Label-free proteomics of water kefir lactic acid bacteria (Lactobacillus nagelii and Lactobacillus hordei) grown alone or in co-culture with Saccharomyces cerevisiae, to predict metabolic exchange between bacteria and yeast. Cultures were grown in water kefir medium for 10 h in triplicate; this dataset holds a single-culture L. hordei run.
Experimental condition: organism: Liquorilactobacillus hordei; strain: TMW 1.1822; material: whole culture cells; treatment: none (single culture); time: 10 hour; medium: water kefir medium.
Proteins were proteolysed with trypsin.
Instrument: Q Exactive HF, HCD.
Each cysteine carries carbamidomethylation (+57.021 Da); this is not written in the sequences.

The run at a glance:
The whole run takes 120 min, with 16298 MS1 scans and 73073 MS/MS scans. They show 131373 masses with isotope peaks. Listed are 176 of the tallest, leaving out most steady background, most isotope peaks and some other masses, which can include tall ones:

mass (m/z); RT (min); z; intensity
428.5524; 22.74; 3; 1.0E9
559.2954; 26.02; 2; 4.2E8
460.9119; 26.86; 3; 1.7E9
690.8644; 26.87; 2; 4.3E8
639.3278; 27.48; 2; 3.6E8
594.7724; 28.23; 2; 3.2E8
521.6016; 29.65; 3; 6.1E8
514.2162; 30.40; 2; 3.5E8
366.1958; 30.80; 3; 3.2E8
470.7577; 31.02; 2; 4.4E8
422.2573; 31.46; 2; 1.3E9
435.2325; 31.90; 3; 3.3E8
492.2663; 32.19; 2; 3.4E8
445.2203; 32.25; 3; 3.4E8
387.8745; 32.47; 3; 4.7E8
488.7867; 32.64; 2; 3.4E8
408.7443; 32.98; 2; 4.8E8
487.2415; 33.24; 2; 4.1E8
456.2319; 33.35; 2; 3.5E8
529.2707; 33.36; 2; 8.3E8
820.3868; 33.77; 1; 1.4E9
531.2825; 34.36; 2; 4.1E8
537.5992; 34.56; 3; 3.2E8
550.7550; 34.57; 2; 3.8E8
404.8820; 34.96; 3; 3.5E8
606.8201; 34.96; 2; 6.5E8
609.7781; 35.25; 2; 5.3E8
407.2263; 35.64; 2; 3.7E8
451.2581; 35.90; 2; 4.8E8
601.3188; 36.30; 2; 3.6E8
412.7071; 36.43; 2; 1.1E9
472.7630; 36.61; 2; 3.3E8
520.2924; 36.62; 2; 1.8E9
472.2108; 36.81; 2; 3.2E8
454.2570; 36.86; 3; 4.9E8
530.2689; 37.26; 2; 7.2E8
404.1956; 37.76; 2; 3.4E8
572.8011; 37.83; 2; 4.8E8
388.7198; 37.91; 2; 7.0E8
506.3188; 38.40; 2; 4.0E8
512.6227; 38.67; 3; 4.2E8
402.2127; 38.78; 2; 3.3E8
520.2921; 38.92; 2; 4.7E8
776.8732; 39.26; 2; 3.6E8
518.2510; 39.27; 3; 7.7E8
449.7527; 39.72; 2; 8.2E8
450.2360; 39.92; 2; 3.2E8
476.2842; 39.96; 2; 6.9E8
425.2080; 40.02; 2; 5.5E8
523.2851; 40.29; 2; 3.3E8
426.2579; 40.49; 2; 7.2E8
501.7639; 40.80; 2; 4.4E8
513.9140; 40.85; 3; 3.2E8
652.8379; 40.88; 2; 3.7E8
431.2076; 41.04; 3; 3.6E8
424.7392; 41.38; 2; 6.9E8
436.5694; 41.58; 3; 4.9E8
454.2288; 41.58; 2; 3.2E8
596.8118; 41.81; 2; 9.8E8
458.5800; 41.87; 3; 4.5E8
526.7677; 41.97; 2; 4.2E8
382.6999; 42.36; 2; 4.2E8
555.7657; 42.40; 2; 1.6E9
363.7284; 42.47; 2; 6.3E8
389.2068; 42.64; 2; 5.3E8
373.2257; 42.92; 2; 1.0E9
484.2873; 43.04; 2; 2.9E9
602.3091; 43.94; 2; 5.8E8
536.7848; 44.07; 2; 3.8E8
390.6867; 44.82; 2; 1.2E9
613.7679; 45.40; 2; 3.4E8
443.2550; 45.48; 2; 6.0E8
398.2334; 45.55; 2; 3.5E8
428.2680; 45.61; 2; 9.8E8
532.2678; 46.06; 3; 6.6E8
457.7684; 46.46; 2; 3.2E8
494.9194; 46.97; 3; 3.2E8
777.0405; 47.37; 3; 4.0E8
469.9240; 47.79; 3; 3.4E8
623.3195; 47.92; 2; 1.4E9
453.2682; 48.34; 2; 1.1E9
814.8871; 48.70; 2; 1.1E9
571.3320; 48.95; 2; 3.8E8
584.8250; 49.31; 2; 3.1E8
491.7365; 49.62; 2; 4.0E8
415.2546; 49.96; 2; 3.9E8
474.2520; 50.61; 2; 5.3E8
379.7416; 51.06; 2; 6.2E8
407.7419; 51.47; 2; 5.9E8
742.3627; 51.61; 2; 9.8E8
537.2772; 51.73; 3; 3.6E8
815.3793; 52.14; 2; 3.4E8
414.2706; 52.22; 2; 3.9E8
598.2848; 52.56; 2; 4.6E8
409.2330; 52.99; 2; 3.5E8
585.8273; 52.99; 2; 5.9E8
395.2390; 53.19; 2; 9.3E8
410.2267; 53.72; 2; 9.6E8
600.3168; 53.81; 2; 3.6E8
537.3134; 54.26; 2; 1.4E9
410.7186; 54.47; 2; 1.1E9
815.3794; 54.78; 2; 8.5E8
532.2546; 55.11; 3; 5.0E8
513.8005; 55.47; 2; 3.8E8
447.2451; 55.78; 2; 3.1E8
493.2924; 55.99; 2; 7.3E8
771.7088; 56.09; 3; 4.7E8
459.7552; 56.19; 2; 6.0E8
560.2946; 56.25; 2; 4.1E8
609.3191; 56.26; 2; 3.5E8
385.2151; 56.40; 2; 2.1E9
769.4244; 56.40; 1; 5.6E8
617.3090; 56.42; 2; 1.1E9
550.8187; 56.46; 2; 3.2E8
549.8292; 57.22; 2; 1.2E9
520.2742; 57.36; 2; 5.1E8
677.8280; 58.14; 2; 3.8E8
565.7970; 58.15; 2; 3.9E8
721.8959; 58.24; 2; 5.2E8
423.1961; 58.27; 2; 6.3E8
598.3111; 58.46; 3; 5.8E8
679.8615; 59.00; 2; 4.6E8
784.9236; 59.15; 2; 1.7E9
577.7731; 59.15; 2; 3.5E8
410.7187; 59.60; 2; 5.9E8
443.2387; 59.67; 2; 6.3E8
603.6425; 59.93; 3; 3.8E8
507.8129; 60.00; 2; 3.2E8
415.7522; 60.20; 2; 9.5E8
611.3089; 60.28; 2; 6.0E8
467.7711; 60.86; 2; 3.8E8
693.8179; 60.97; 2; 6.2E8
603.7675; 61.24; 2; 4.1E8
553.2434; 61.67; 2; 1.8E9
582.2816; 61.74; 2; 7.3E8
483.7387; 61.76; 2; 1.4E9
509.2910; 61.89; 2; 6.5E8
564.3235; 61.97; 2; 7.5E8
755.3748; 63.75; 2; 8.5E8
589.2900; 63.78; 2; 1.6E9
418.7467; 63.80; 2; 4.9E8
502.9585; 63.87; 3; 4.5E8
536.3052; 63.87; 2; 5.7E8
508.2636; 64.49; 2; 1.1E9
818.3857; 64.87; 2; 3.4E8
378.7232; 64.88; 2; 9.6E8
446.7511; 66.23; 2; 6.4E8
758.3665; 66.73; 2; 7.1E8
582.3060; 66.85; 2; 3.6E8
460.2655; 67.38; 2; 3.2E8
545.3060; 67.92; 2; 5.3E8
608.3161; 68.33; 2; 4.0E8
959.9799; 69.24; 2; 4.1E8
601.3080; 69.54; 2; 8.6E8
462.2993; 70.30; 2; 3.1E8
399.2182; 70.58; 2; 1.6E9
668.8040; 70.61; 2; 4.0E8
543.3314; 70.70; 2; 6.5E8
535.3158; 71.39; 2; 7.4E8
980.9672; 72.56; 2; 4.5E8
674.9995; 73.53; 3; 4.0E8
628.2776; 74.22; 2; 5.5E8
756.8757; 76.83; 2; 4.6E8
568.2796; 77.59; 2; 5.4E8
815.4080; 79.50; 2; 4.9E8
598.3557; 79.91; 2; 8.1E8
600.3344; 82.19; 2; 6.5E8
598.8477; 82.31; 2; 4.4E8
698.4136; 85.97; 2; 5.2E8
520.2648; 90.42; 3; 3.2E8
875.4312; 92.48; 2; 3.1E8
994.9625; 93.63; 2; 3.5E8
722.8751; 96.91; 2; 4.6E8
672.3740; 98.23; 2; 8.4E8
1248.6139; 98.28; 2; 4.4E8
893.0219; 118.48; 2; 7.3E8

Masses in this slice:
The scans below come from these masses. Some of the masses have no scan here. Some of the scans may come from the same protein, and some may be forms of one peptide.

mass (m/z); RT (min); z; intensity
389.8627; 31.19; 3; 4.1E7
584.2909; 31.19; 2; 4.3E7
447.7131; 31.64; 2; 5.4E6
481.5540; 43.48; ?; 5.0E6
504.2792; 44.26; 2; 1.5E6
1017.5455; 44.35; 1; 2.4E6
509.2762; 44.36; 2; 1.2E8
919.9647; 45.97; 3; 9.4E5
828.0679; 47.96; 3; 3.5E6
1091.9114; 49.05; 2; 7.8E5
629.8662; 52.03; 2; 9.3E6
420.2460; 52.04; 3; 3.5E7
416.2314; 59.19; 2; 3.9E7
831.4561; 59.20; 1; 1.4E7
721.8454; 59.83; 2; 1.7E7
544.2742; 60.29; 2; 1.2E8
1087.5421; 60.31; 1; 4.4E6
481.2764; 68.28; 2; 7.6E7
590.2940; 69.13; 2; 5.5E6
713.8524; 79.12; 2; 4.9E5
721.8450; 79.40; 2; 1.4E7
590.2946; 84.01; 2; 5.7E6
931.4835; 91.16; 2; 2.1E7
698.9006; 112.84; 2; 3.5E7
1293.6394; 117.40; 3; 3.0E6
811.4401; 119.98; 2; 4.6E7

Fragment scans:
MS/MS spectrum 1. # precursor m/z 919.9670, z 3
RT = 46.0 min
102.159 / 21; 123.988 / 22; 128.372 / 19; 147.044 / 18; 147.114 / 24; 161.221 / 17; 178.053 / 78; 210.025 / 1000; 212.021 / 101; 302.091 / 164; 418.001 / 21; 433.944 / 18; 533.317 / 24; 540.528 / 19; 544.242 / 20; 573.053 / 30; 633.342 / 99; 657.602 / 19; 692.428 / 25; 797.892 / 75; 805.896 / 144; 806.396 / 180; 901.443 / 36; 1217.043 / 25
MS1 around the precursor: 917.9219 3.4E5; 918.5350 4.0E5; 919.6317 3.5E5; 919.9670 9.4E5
Ranking: unidentified

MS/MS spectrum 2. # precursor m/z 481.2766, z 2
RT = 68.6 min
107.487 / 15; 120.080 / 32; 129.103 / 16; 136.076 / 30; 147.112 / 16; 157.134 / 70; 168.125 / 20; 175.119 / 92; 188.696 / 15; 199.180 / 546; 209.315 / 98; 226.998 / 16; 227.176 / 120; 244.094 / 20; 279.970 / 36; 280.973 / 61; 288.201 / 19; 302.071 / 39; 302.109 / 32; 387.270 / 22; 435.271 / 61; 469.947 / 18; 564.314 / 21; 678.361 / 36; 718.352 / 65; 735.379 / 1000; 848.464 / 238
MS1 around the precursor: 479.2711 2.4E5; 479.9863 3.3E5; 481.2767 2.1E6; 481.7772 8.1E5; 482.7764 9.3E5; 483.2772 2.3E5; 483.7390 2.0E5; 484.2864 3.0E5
Ranking:
1. IIGNEFIR (0.99)
From: GMP synthase [glutamine-hydrolyzing] (guaA, A0A3S6QRI0, Liquorilactobacillus hordei)
Fragment ions: y1 (175.119), y2 (288.201), y3 (435.271), y4 (564.314), y5 (678.361), y6 (735.379), y7 (848.464), b2 (227.176), y6-NH3 (718.352), a2 (199.180), internal-NE (244.094), imm. F (120.080)

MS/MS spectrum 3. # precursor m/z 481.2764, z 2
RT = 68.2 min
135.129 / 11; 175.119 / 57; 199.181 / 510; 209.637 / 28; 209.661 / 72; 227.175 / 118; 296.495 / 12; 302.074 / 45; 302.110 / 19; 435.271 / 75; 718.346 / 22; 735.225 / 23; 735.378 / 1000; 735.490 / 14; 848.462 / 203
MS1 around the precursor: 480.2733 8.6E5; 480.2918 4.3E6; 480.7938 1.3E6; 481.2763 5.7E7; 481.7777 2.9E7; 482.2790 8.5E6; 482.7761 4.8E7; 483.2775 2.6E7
The same precursor as scan 2 and at about the same time. Shared peaks include that scan's b2, y1, y3, y6 and y7.
Ranking:
1. IIGNEFIR (0.98)
From: GMP synthase [glutamine-hydrolyzing] (guaA, A0A3S6QRI0, Liquorilactobacillus hordei)
Fragment ions: y1 (175.119), y3 (435.271), y6 (735.378), y7 (848.462), b2 (227.175), y6-NH3 (718.346), a2 (199.181)

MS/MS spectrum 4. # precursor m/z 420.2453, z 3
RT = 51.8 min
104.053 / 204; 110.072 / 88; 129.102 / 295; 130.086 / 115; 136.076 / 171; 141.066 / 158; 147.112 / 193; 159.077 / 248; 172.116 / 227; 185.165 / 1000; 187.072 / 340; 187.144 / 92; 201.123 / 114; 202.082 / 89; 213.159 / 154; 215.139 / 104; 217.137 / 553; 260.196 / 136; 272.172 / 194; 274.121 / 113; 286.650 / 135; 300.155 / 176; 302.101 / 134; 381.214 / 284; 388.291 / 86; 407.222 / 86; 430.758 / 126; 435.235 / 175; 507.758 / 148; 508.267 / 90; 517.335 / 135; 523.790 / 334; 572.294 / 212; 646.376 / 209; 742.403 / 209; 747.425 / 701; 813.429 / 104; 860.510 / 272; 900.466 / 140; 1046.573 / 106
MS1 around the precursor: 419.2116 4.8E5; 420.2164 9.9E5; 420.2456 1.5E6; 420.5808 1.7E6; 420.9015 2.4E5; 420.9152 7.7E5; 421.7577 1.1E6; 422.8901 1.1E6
Ranking:
1. VIGEITEEKLK (0.99)
From: GMP synthase [glutamine-hydrolyzing] (guaA, A0A3S6QRI0, Liquorilactobacillus hordei)
Fragment ions: y1 (147.112), y2 (260.196), y3 (388.291), y4 (517.335), y5 (646.376), y6 (747.425), y7 (860.510), y7^2 (430.758), y9 (1046.573), y9^2 (523.790), b2 (213.159), b7 (742.403), y1-H2O (129.102), y1-NH3 (130.086), b4-H2O (381.214), a2 (185.165), internal-GE-CO (159.077), internal-GE (187.072), internal-IT-CO (187.144), internal-IT (215.139), internal-IGE (300.155)

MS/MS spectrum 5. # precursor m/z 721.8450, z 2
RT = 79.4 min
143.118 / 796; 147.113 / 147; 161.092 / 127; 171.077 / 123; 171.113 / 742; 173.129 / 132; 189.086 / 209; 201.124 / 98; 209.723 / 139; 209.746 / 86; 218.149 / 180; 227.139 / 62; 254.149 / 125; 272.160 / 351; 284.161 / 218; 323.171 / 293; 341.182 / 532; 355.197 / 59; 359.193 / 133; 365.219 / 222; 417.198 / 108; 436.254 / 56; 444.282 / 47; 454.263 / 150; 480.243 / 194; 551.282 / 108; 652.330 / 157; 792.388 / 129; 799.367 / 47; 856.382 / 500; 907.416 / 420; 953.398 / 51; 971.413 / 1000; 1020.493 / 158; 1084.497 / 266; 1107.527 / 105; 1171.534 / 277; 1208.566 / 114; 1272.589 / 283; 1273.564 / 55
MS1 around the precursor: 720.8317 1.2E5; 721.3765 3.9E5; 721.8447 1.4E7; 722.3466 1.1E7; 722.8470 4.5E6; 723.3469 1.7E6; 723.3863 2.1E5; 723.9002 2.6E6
Ranking:
1. AVTSIDGM(+15.99)TADFAK (0.99)
From: GMP synthase [glutamine-hydrolyzing] (guaA, A0A3S6QRI0, Liquorilactobacillus hordei)
Fragment ions: y1 (147.113), y2 (218.149), y3 (365.219), y4 (480.243), y5 (551.282), y6 (652.330), y7 (799.367), y8 (856.382), y9 (971.413), y10 (1084.497), y11 (1171.534), y12 (1272.589), b2 (171.113), b3 (272.160), b4 (359.193), y2-NH3 (201.124), y8-CH4SO (792.388), y9-CH4SO (907.416), y9-H2O (953.398), y10-CH4SO (1020.493), y11-CH4SO (1107.527), b3-H2O (254.149), b4-H2O (341.182), b5-H2O (454.263), a2 (143.118), internal-TS-CO (161.092), internal-TS-H2O (171.077), internal-TS (189.086), internal-TSID (417.198)

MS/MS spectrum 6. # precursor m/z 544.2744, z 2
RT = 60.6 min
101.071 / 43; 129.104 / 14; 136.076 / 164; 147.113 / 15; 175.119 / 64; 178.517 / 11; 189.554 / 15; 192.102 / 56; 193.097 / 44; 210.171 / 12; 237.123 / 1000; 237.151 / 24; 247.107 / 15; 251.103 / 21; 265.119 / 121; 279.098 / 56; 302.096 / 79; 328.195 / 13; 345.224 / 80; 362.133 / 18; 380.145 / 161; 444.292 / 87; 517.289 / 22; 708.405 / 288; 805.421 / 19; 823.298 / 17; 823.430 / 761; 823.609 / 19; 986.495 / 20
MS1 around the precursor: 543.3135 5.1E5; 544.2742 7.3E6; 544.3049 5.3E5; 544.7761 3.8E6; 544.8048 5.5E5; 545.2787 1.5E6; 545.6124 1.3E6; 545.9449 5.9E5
Ranking:
1. TYDYTVGIR (0.99)
From: GMP synthase [glutamine-hydrolyzing] (guaA, A0A3S6QRI0, Liquorilactobacillus hordei)
Fragment ions: y1 (175.119), y3 (345.224), y4 (444.292), y6 (708.405), y7 (823.430), y8 (986.495), b2 (265.119), b3 (380.145), y3-NH3 (328.195), y7-H2O (805.421), b2-H2O (247.107), b3-H2O (362.133), a2 (237.123), internal-YD-CO (251.103), internal-YD (279.098), imm. Y (136.076)

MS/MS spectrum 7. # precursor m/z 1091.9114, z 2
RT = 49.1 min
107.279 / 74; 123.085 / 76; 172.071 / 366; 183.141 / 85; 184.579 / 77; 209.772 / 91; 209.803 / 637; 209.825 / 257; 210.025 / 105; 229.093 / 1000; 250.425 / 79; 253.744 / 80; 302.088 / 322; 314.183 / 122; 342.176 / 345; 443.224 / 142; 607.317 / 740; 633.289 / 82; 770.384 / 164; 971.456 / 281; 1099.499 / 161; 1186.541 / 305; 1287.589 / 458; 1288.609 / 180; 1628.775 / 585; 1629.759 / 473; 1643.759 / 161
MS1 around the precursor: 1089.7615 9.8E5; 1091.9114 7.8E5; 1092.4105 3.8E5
Ranking: unassigned

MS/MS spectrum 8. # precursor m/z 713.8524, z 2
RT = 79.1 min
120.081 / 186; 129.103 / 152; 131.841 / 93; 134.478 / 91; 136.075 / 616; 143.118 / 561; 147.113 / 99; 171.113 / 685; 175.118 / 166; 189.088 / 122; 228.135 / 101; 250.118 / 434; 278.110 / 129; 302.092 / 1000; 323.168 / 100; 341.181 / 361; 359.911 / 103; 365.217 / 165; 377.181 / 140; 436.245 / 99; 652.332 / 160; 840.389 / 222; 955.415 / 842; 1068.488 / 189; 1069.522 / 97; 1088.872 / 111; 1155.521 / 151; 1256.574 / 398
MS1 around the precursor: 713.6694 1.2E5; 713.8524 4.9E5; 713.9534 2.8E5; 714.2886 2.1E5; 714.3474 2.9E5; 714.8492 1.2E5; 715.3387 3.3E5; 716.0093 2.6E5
Compared with scan 5, this peptide measures about 15.99 Da lighter. The peaks in common include scan 5's b2, y1, y3 and y6. Shifted by that mass: scan 5's y8 to 840.389, y9 to 955.415, y10 to 1068.488.
Ranking:
1. AVTSIDGMTADFAK (0.90)
From: GMP synthase [glutamine-hydrolyzing] (guaA, A0A3S6QRI0, Liquorilactobacillus hordei)
Fragment ions: y1 (147.113), y3 (365.217), y6 (652.332), y8 (840.389), y9 (955.415), y10 (1068.488), y11 (1155.521), y12 (1256.574), b2 (171.113), y1-H2O (129.103), b4-H2O (341.181), a2 (143.118), internal-TS (189.088), imm. F (120.081)

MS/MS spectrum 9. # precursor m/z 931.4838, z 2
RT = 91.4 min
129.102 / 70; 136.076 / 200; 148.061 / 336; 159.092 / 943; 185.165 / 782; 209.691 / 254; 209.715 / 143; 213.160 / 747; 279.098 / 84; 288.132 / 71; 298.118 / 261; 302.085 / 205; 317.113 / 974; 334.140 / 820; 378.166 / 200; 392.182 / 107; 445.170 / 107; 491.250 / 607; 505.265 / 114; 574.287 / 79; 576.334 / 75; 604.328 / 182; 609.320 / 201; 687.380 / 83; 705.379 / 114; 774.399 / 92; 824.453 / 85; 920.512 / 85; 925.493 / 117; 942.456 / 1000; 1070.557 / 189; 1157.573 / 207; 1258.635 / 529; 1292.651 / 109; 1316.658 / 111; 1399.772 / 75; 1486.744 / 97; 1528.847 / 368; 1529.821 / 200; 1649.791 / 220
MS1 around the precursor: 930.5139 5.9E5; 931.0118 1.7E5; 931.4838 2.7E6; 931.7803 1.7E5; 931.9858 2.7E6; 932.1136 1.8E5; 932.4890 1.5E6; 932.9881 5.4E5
Ranking:
1. IVYDITSKPPATIEWE (0.99)
From: GMP synthase [glutamine-hydrolyzing] (guaA, A0A3S6QRI0, Liquorilactobacillus hordei)
Fragment ions: y1 (148.061), y2 (334.140), y8 (942.456), y9 (1070.557), y10 (1157.573), y11 (1258.635), y13 (1486.744), y14 (1649.791), b2 (213.160), b4 (491.250), b5 (604.328), b6 (705.379), b8 (920.512), b13 (1399.772), b14 (1528.847), y3-H2O (445.170), b6-H2O (687.380), b7-H2O (774.399), a2 (185.165), internal-YD (279.098), internal-VYD (378.166), internal-YDI (392.182), internal-PPATIE (609.320), imm. Y (136.076), imm. W (159.092)

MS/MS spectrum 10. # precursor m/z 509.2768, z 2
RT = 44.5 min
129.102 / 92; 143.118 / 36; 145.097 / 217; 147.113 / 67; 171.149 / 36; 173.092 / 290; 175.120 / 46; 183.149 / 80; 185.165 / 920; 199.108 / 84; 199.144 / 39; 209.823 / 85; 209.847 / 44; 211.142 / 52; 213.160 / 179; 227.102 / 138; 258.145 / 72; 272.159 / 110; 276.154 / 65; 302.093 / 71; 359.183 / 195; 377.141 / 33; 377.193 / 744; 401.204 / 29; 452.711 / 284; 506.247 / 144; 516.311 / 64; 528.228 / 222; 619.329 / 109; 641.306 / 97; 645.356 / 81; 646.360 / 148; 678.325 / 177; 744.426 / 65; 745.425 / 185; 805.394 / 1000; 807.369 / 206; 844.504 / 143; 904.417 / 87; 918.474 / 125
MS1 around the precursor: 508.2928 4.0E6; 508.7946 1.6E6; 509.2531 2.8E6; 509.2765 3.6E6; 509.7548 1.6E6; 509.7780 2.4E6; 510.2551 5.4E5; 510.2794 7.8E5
Relative to scan 4, this peptide measures about 241.18 Da lighter. Shared peaks include that scan's b2 and y1. Shifted by that mass: scan 4's y4 to 276.154 (y2 here), y6 to 506.247 (y4 here), y7 to 619.329 (y5 here), y9 to 805.394 (y7 here).
Ranking:
1. VIGEITEEK (0.99)
From: GMP synthase [glutamine-hydrolyzing] (guaA, A0A3S6QRI0, Liquorilactobacillus hordei)
Fragment ions: y1 (147.113), y2 (276.154), y4 (506.247), y5 (619.329), y7 (805.394), y8 (918.474), b2 (213.160), y1-H2O (129.102), y2-H2O (258.145), a2 (185.165), internal-GEIT (401.204)
Looks chimeric with: TAVVEGLAQK (2+, m/z 508.29): b2 (173.092), b3 (272.159), y5 (516.311), y6 (645.356), y7 (744.426)

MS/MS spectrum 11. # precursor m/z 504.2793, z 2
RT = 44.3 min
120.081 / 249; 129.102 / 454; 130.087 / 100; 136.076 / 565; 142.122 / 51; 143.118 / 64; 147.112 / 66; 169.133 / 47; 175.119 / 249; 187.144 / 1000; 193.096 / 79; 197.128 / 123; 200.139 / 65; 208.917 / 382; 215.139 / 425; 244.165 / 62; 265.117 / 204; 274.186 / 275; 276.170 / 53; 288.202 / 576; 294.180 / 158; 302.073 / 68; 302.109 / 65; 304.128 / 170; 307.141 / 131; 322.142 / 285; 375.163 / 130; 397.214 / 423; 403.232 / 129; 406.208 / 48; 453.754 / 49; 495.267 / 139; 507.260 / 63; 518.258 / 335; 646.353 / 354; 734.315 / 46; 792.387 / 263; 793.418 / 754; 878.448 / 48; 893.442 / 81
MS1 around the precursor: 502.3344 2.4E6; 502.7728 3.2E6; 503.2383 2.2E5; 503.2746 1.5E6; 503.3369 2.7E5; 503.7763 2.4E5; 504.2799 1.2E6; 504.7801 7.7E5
Ranking:
1. TLFKDEVR (0.99)
From: GMP synthase [glutamine-hydrolyzing] (guaA, A0A3S6QRI0, Liquorilactobacillus hordei)
Fragment ions: y1 (175.119), y2 (274.186), y3 (403.232), y4 (518.258), y5 (646.353), y6 (793.418), y6^2 (397.214), y7^2 (453.754), b2 (215.139), b2-H2O (197.128), a2 (187.144), prec-H2O^2 (495.267), internal-FK (276.170), imm. F (120.081)

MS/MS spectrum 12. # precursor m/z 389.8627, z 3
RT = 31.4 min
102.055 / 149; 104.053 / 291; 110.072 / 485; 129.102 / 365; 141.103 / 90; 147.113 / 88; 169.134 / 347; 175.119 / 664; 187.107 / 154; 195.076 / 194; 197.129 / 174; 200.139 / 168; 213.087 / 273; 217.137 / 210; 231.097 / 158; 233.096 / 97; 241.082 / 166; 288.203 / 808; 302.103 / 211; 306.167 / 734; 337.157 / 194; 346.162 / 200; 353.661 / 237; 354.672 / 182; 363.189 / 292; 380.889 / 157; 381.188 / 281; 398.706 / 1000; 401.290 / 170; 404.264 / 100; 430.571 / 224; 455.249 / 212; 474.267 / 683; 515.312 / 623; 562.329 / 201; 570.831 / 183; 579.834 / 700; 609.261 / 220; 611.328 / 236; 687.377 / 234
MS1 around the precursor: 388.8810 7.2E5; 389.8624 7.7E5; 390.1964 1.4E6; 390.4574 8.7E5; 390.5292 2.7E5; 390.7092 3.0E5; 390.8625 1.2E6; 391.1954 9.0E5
Ranking:
1. EEIANHGLER (0.99)
From: GMP synthase [glutamine-hydrolyzing] (guaA, A0A3S6QRI0, Liquorilactobacillus hordei)
Fragment ions: y1 (175.119), y4 (474.267), y5 (611.328), y5^2 (306.167), y6^2 (363.189), y7^2 (398.706), y8^2 (455.249), y6-NH3^2 (354.672), b2-H2O (241.082), a1 (102.055), a2 (231.097), imm. H (110.072)

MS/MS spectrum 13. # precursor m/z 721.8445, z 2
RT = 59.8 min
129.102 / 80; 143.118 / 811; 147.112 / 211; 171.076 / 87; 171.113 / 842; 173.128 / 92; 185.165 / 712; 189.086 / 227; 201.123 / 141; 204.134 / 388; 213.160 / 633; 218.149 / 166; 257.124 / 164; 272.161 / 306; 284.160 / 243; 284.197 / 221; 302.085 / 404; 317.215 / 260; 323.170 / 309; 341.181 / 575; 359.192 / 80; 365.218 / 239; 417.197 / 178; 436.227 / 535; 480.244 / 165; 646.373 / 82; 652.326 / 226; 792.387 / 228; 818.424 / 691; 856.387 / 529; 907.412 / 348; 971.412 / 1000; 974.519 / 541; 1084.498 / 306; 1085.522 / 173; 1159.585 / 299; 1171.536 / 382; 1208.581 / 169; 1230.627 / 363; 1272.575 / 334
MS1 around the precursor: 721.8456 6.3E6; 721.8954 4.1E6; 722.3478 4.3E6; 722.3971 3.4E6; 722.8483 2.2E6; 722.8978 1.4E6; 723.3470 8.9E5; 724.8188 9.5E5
Same precursor as scan 5, but 20 min earlier. Recurring here: scan 5's y3, y4, y6, y8, y9, y10, y11 and y12.
Ranking:
1. AVTSIDGM(+15.99)TADFAK (0.99)
From: GMP synthase [glutamine-hydrolyzing] (guaA, A0A3S6QRI0, Liquorilactobacillus hordei)
Fragment ions: y1 (147.112), y2 (218.149), y3 (365.218), y4 (480.244), y6 (652.326), y8 (856.387), y9 (971.412), y10 (1084.498), y11 (1171.536), y12 (1272.575), b2 (171.113), b3 (272.161), b4 (359.192), y1-H2O (129.102), y2-NH3 (201.123), y8-CH4SO (792.387), y9-CH4SO (907.412), y12-CH4SO (1208.581), b4-H2O (341.181), a2 (143.118), internal-TS-H2O (171.076), internal-TS (189.086), internal-TSID (417.197)
Looks chimeric with: LVAGQGVGDETVIGK (2+, m/z 721.90): y2 (204.134), b2 (213.160), b3 (284.197), y3 (317.215), y6 (646.373), y8 (818.424), y10 (974.519), y13 (1230.627)

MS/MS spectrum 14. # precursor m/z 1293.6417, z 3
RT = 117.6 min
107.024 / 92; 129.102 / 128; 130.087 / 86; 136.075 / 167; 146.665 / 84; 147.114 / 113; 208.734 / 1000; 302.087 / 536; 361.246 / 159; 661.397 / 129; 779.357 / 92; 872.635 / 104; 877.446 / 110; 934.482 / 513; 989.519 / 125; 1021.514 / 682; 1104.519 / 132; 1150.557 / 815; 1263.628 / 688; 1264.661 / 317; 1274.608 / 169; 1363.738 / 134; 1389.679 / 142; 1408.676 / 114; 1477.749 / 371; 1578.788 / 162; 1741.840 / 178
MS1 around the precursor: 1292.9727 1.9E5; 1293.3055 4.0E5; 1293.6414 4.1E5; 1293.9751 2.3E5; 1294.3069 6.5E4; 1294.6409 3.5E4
Ranking:
1. VFDDEAAKLDGIDYLAQGTLYTDVIESGTDTAQTIK isolated at M+2 (0.90)
From: GMP synthase [glutamine-hydrolyzing] (guaA, A0A3S6QRI0, Liquorilactobacillus hordei)
Fragment ions: y1 (147.114), y3 (361.246), y6 (661.397), y8 (877.446), y9 (934.482), y10 (1021.514), y11 (1150.557), y12 (1263.628), y14 (1477.749), y15 (1578.788), y16 (1741.840), b10 (1104.519), b12 (1274.608), b13 (1389.679), y1-H2O (129.102), y1-NH3 (130.087), imm. Y (136.075)

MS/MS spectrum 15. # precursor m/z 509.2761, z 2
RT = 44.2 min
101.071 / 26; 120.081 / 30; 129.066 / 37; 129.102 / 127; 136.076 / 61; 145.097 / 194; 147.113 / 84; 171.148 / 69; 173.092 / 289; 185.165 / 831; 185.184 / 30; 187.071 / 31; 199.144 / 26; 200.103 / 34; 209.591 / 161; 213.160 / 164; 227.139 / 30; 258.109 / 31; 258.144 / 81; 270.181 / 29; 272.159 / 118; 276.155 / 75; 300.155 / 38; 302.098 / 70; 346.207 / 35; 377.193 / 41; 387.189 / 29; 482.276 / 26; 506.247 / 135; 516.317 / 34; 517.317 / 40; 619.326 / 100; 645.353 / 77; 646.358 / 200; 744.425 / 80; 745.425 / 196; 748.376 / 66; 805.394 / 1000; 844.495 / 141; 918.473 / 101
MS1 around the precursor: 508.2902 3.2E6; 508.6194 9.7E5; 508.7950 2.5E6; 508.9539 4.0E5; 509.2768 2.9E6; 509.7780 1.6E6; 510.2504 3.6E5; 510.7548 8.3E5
Same precursor as scan 10 and at about the same time. Shared peaks include scan 10's b2, y1, y2, y4, y5, y7 and y8.
Ranking:
1. VIGEITEEK (0.99)
From: GMP synthase [glutamine-hydrolyzing] (guaA, A0A3S6QRI0, Liquorilactobacillus hordei)
Fragment ions: y1 (147.113), y2 (276.155), y4 (506.247), y5 (619.326), y6 (748.376), y7 (805.394), y8 (918.473), b2 (213.160), b3 (270.181), y1-H2O (129.102), y2-H2O (258.144), y3-H2O (387.189), a2 (185.165), internal-GE (187.071), internal-IGE (300.155)
Looks chimeric with: TAVVEGLAQK (2+, m/z 508.29): b2 (173.092), b3 (272.159), y3 (346.207), y5 (516.317), y6 (645.353), y7 (744.425)

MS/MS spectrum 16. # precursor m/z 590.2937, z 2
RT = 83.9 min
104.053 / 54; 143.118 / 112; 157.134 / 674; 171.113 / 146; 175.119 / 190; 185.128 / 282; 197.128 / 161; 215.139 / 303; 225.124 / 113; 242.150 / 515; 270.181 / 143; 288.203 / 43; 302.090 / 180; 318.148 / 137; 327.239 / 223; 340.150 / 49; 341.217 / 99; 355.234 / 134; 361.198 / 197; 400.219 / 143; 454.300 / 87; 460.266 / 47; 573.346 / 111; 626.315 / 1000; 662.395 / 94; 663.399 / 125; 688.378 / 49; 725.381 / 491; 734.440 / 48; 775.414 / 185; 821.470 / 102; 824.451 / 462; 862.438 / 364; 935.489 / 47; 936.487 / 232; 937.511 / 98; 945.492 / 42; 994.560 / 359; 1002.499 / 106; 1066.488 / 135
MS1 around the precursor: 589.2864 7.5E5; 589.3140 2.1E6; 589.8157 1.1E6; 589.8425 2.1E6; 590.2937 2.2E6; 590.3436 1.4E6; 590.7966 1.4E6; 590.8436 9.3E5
Ranking:
1. LGM(+15.99)SSDLVWR (0.99)
From: GMP synthase [glutamine-hydrolyzing] (guaA, A0A3S6QRI0, Liquorilactobacillus hordei)
Fragment ions: y1 (175.119), y2 (361.198), y3 (460.266), y4 (573.346), y5 (688.378), y6 (775.414), y7 (862.438), y9 (1066.488), b2 (171.113), b3 (318.148), y9-CH4SO (1002.499), a2 (143.118), imm. M (104.053)

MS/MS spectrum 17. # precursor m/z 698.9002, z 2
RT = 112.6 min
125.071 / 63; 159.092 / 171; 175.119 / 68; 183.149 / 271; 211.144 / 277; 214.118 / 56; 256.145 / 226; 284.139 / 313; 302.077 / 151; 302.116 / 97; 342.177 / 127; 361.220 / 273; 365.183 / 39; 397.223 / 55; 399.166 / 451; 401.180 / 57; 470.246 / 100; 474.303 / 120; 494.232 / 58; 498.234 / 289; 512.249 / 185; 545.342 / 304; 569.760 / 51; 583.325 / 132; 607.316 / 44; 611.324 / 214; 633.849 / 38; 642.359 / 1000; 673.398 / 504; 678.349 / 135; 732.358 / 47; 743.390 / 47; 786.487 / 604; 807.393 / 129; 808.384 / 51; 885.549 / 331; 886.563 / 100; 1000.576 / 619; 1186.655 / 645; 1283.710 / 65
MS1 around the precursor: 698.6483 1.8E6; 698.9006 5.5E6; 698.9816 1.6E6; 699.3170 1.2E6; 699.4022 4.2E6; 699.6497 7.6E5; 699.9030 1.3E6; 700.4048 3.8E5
Ranking:
1. IPWDVLQAISVR (0.99)
From: GMP synthase [glutamine-hydrolyzing] (guaA, A0A3S6QRI0, Liquorilactobacillus hordei)
Fragment ions: y1 (175.119), y3 (361.220), y4 (474.303), y5 (545.342), y6 (673.398), y7 (786.487), y8 (885.549), y9 (1000.576), y10 (1186.655), y11 (1283.710), y11^2 (642.359), b2 (211.144), b3 (397.223), b4 (512.249), b5 (611.324), y11-NH3^2 (633.849), b4-H2O (494.232), a2 (183.149), a5 (583.325), internal-PW-CO (256.145), internal-PW (284.139), internal-WD (302.116), internal-PWD (399.166), internal-WDV (401.180), internal-PWDV (498.234), imm. W (159.092)

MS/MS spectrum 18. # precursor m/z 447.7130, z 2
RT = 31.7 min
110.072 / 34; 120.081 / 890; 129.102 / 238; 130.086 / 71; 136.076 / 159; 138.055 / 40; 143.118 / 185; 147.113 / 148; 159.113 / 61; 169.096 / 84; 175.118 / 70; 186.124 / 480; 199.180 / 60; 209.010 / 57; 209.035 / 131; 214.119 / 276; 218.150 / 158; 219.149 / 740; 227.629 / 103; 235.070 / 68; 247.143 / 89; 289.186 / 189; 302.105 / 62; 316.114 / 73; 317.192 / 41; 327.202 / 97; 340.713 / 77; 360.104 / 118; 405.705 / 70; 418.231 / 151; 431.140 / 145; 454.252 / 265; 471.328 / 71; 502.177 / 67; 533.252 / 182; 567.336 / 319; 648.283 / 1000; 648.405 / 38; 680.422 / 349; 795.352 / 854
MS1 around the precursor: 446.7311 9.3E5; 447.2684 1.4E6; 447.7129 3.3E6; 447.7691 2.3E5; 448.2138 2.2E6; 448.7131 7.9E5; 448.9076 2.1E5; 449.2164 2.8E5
Ranking:
1. VFDDEAAK (0.99)
From: GMP synthase [glutamine-hydrolyzing] (guaA, A0A3S6QRI0, Liquorilactobacillus hordei)
Fragment ions: y1 (147.113), y2 (218.150), y3 (289.186), y4 (418.231), y5 (533.252), y6 (648.283), y7 (795.352), b2 (247.143), y1-H2O (129.102), y1-NH3 (130.086), a2 (219.149), internal-DEA (316.114), internal-DDE (360.104), internal-DDEA (431.140), imm. F (120.081)

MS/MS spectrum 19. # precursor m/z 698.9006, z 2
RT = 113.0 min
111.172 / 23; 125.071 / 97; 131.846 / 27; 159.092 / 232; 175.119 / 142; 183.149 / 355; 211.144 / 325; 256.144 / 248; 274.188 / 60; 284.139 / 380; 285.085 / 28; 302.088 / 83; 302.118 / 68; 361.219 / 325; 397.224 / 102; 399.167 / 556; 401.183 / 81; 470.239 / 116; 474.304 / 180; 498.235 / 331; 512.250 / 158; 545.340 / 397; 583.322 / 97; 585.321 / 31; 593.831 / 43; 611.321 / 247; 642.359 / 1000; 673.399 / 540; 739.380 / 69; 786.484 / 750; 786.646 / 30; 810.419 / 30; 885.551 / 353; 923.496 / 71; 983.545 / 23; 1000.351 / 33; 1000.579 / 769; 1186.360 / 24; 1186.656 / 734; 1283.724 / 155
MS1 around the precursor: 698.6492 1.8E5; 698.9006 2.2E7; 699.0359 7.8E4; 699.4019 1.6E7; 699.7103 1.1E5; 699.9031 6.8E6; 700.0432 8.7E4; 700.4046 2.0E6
The same precursor as scan 17 and at about the same time. Recurring here: scan 17's y4, y5, y6, y7, y8, y9, y10 and y11^2.
Ranking:
1. IPWDVLQAISVR (0.99)
From: GMP synthase [glutamine-hydrolyzing] (guaA, A0A3S6QRI0, Liquorilactobacillus hordei)
Fragment ions: y1 (175.119), y2 (274.188), y3 (361.219), y4 (474.304), y5 (545.340), y6 (673.399), y7 (786.484), y8 (885.551), y9 (1000.579), y10 (1186.656), y10^2 (593.831), y11^2 (642.359), b2 (211.144), b3 (397.224), b4 (512.250), b5 (611.321), b8 (923.496), y9-NH3 (983.545), y10-NH3^2 (585.321), a2 (183.149), a5 (583.322), internal-PW-CO (256.144), internal-PW (284.139), internal-PWD (399.167), internal-WDV (401.183), internal-PWDV (498.235), internal-PWDVLQ (739.380), imm. W (159.092)

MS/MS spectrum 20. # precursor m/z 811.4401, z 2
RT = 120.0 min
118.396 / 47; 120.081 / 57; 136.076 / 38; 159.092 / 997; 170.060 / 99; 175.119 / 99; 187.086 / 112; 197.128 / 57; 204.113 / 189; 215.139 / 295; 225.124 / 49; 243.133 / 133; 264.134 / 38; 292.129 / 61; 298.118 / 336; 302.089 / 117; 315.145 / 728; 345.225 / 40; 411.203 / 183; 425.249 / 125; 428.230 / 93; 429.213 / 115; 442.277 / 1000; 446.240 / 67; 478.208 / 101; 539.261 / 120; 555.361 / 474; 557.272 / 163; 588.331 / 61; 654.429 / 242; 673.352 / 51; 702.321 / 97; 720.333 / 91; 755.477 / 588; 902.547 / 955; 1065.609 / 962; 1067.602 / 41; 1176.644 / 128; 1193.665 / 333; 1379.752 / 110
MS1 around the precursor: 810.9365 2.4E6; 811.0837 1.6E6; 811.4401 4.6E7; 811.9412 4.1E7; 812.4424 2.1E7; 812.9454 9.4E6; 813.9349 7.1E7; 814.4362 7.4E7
Ranking:
1. EIWQYFTVLPGIR (0.99)
From: GMP synthase [glutamine-hydrolyzing] (guaA, A0A3S6QRI0, Liquorilactobacillus hordei)
Fragment ions: y1 (175.119), y3 (345.225), y4 (442.277), y5 (555.361), y6 (654.429), y7 (755.477), y8 (902.547), y9 (1065.609), y10 (1193.665), y11 (1379.752), b2 (243.133), b3 (429.213), b4 (557.272), b5 (720.333), y4-NH3 (425.249), y10-NH3 (1176.644), y10-H2O^2 (588.331), b2-H2O (225.124), b3-H2O (411.203), b4-H2O (539.261), b5-H2O (702.321), a2 (215.139), internal-QY-CO (264.134), internal-QY (292.129), internal-WQ (315.145), internal-IWQ (428.230), internal-WQY (478.208), imm. F (120.081), imm. Y (136.076), imm. W (159.092)

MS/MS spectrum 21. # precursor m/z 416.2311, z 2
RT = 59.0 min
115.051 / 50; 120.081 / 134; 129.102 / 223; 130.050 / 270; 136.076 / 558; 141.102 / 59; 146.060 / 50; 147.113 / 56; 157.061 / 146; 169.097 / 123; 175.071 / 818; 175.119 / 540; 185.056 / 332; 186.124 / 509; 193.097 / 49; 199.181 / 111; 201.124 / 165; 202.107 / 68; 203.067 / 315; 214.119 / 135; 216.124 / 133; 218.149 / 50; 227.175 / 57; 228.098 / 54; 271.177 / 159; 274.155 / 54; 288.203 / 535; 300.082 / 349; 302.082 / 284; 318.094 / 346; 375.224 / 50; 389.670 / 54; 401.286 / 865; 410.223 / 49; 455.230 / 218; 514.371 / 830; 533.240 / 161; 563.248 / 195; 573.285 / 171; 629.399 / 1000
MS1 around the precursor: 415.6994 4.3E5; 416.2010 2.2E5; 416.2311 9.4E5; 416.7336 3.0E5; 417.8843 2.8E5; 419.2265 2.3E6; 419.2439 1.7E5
Ranking:
1. DSDLILR (0.99)
From: GMP synthase [glutamine-hydrolyzing] (guaA, A0A3S6QRI0, Liquorilactobacillus hordei)
Fragment ions: y1 (175.119), y2 (288.203), y3 (401.286), y4 (514.371), y5 (629.399), b2 (203.067), b3 (318.094), y2-NH3 (271.177), b2-H2O (185.056), b3-H2O (300.082), a2 (175.071), internal-LI-CO (199.181), internal-LI (227.175)

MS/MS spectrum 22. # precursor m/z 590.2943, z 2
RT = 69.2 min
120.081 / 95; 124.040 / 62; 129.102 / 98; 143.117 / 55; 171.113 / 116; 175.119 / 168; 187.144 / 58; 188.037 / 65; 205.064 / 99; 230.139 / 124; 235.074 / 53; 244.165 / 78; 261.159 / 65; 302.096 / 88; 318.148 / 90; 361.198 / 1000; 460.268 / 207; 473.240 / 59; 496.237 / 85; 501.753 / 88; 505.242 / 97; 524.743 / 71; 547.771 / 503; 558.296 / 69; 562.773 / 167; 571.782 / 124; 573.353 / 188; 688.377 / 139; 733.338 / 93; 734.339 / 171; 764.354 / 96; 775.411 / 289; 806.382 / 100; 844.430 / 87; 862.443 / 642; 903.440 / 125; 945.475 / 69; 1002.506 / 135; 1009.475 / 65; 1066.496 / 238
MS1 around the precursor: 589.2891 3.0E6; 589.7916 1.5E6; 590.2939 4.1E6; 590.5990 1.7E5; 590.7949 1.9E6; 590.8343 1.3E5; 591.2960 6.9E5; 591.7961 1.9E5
Same precursor as scan 16, but 15 min earlier. Shared peaks include scan 16's y1, y2, y3, y4, y5, y6, y7 and y9.
Ranking:
1. LGM(+15.99)SSDLVWR (0.99)
From: GMP synthase [glutamine-hydrolyzing] (guaA, A0A3S6QRI0, Liquorilactobacillus hordei)
Fragment ions: y1 (175.119), y2 (361.198), y3 (460.268), y4 (573.353), y5 (688.377), y6 (775.411), y7 (862.443), y8 (1009.475), y8^2 (505.242), y9 (1066.496), b2 (171.113), b3 (318.148), y7-H2O (844.430), y8-CH4SO (945.475), y8-CH4SO^2 (473.240), y8-H2O^2 (496.237), y9-CH4SO (1002.506), y9-H2O^2 (524.743), a2 (143.117), prec-CH4SO^2 (558.296), internal-GM(+15.99) (205.064), internal-M(+15.99)S (235.074)

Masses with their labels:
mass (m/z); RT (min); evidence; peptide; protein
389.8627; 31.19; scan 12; EEIANHGLER; guaA
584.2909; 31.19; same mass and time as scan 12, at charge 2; EEIANHGLER; guaA
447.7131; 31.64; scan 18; VFDDEAAK; guaA
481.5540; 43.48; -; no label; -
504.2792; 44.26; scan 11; TLFKDEVR; guaA
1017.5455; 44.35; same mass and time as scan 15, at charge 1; VIGEITEEK; guaA
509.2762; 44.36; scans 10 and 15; VIGEITEEK; guaA
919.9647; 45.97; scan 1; no label; -
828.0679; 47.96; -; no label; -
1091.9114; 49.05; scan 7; no label; -
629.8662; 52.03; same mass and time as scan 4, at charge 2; VIGEITEEKLK; guaA
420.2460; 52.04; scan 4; VIGEITEEKLK; guaA
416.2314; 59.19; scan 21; DSDLILR; guaA
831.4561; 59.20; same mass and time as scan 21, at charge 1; DSDLILR; guaA
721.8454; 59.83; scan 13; AVTSIDGM(+15.99)TADFAK; guaA
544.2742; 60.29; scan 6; TYDYTVGIR; guaA
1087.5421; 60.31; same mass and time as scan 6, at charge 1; TYDYTVGIR; guaA
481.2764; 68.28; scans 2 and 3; IIGNEFIR; guaA
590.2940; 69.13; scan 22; LGM(+15.99)SSDLVWR; guaA
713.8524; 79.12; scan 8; AVTSIDGMTADFAK; guaA
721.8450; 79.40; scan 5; AVTSIDGM(+15.99)TADFAK; guaA
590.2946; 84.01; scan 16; LGM(+15.99)SSDLVWR; guaA
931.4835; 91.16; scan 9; IVYDITSKPPATIEWE; guaA
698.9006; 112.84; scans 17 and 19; IPWDVLQAISVR; guaA
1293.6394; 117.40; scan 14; VFDDEAAKLDGIDYLAQGTLYTDVIESGTDTAQTIK isolated at M+2; guaA
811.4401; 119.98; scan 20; EIWQYFTVLPGIR; guaA

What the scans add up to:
- Scans 2, 3, 4, 5, 6, 8, 9, 10, 11, 12, 13, 14, 15, 16, 17, 18, 19, 20, 21 and 22: 14 peptides of GMP synthase [glutamine-hydrolyzing] (guaA, A0A3S6QRI0, Liquorilactobacillus hordei). These scans cover residues 305-348, 370-377, 383-392, 404-414, 418-447, 457-491 and 502-517 of its 517 residues.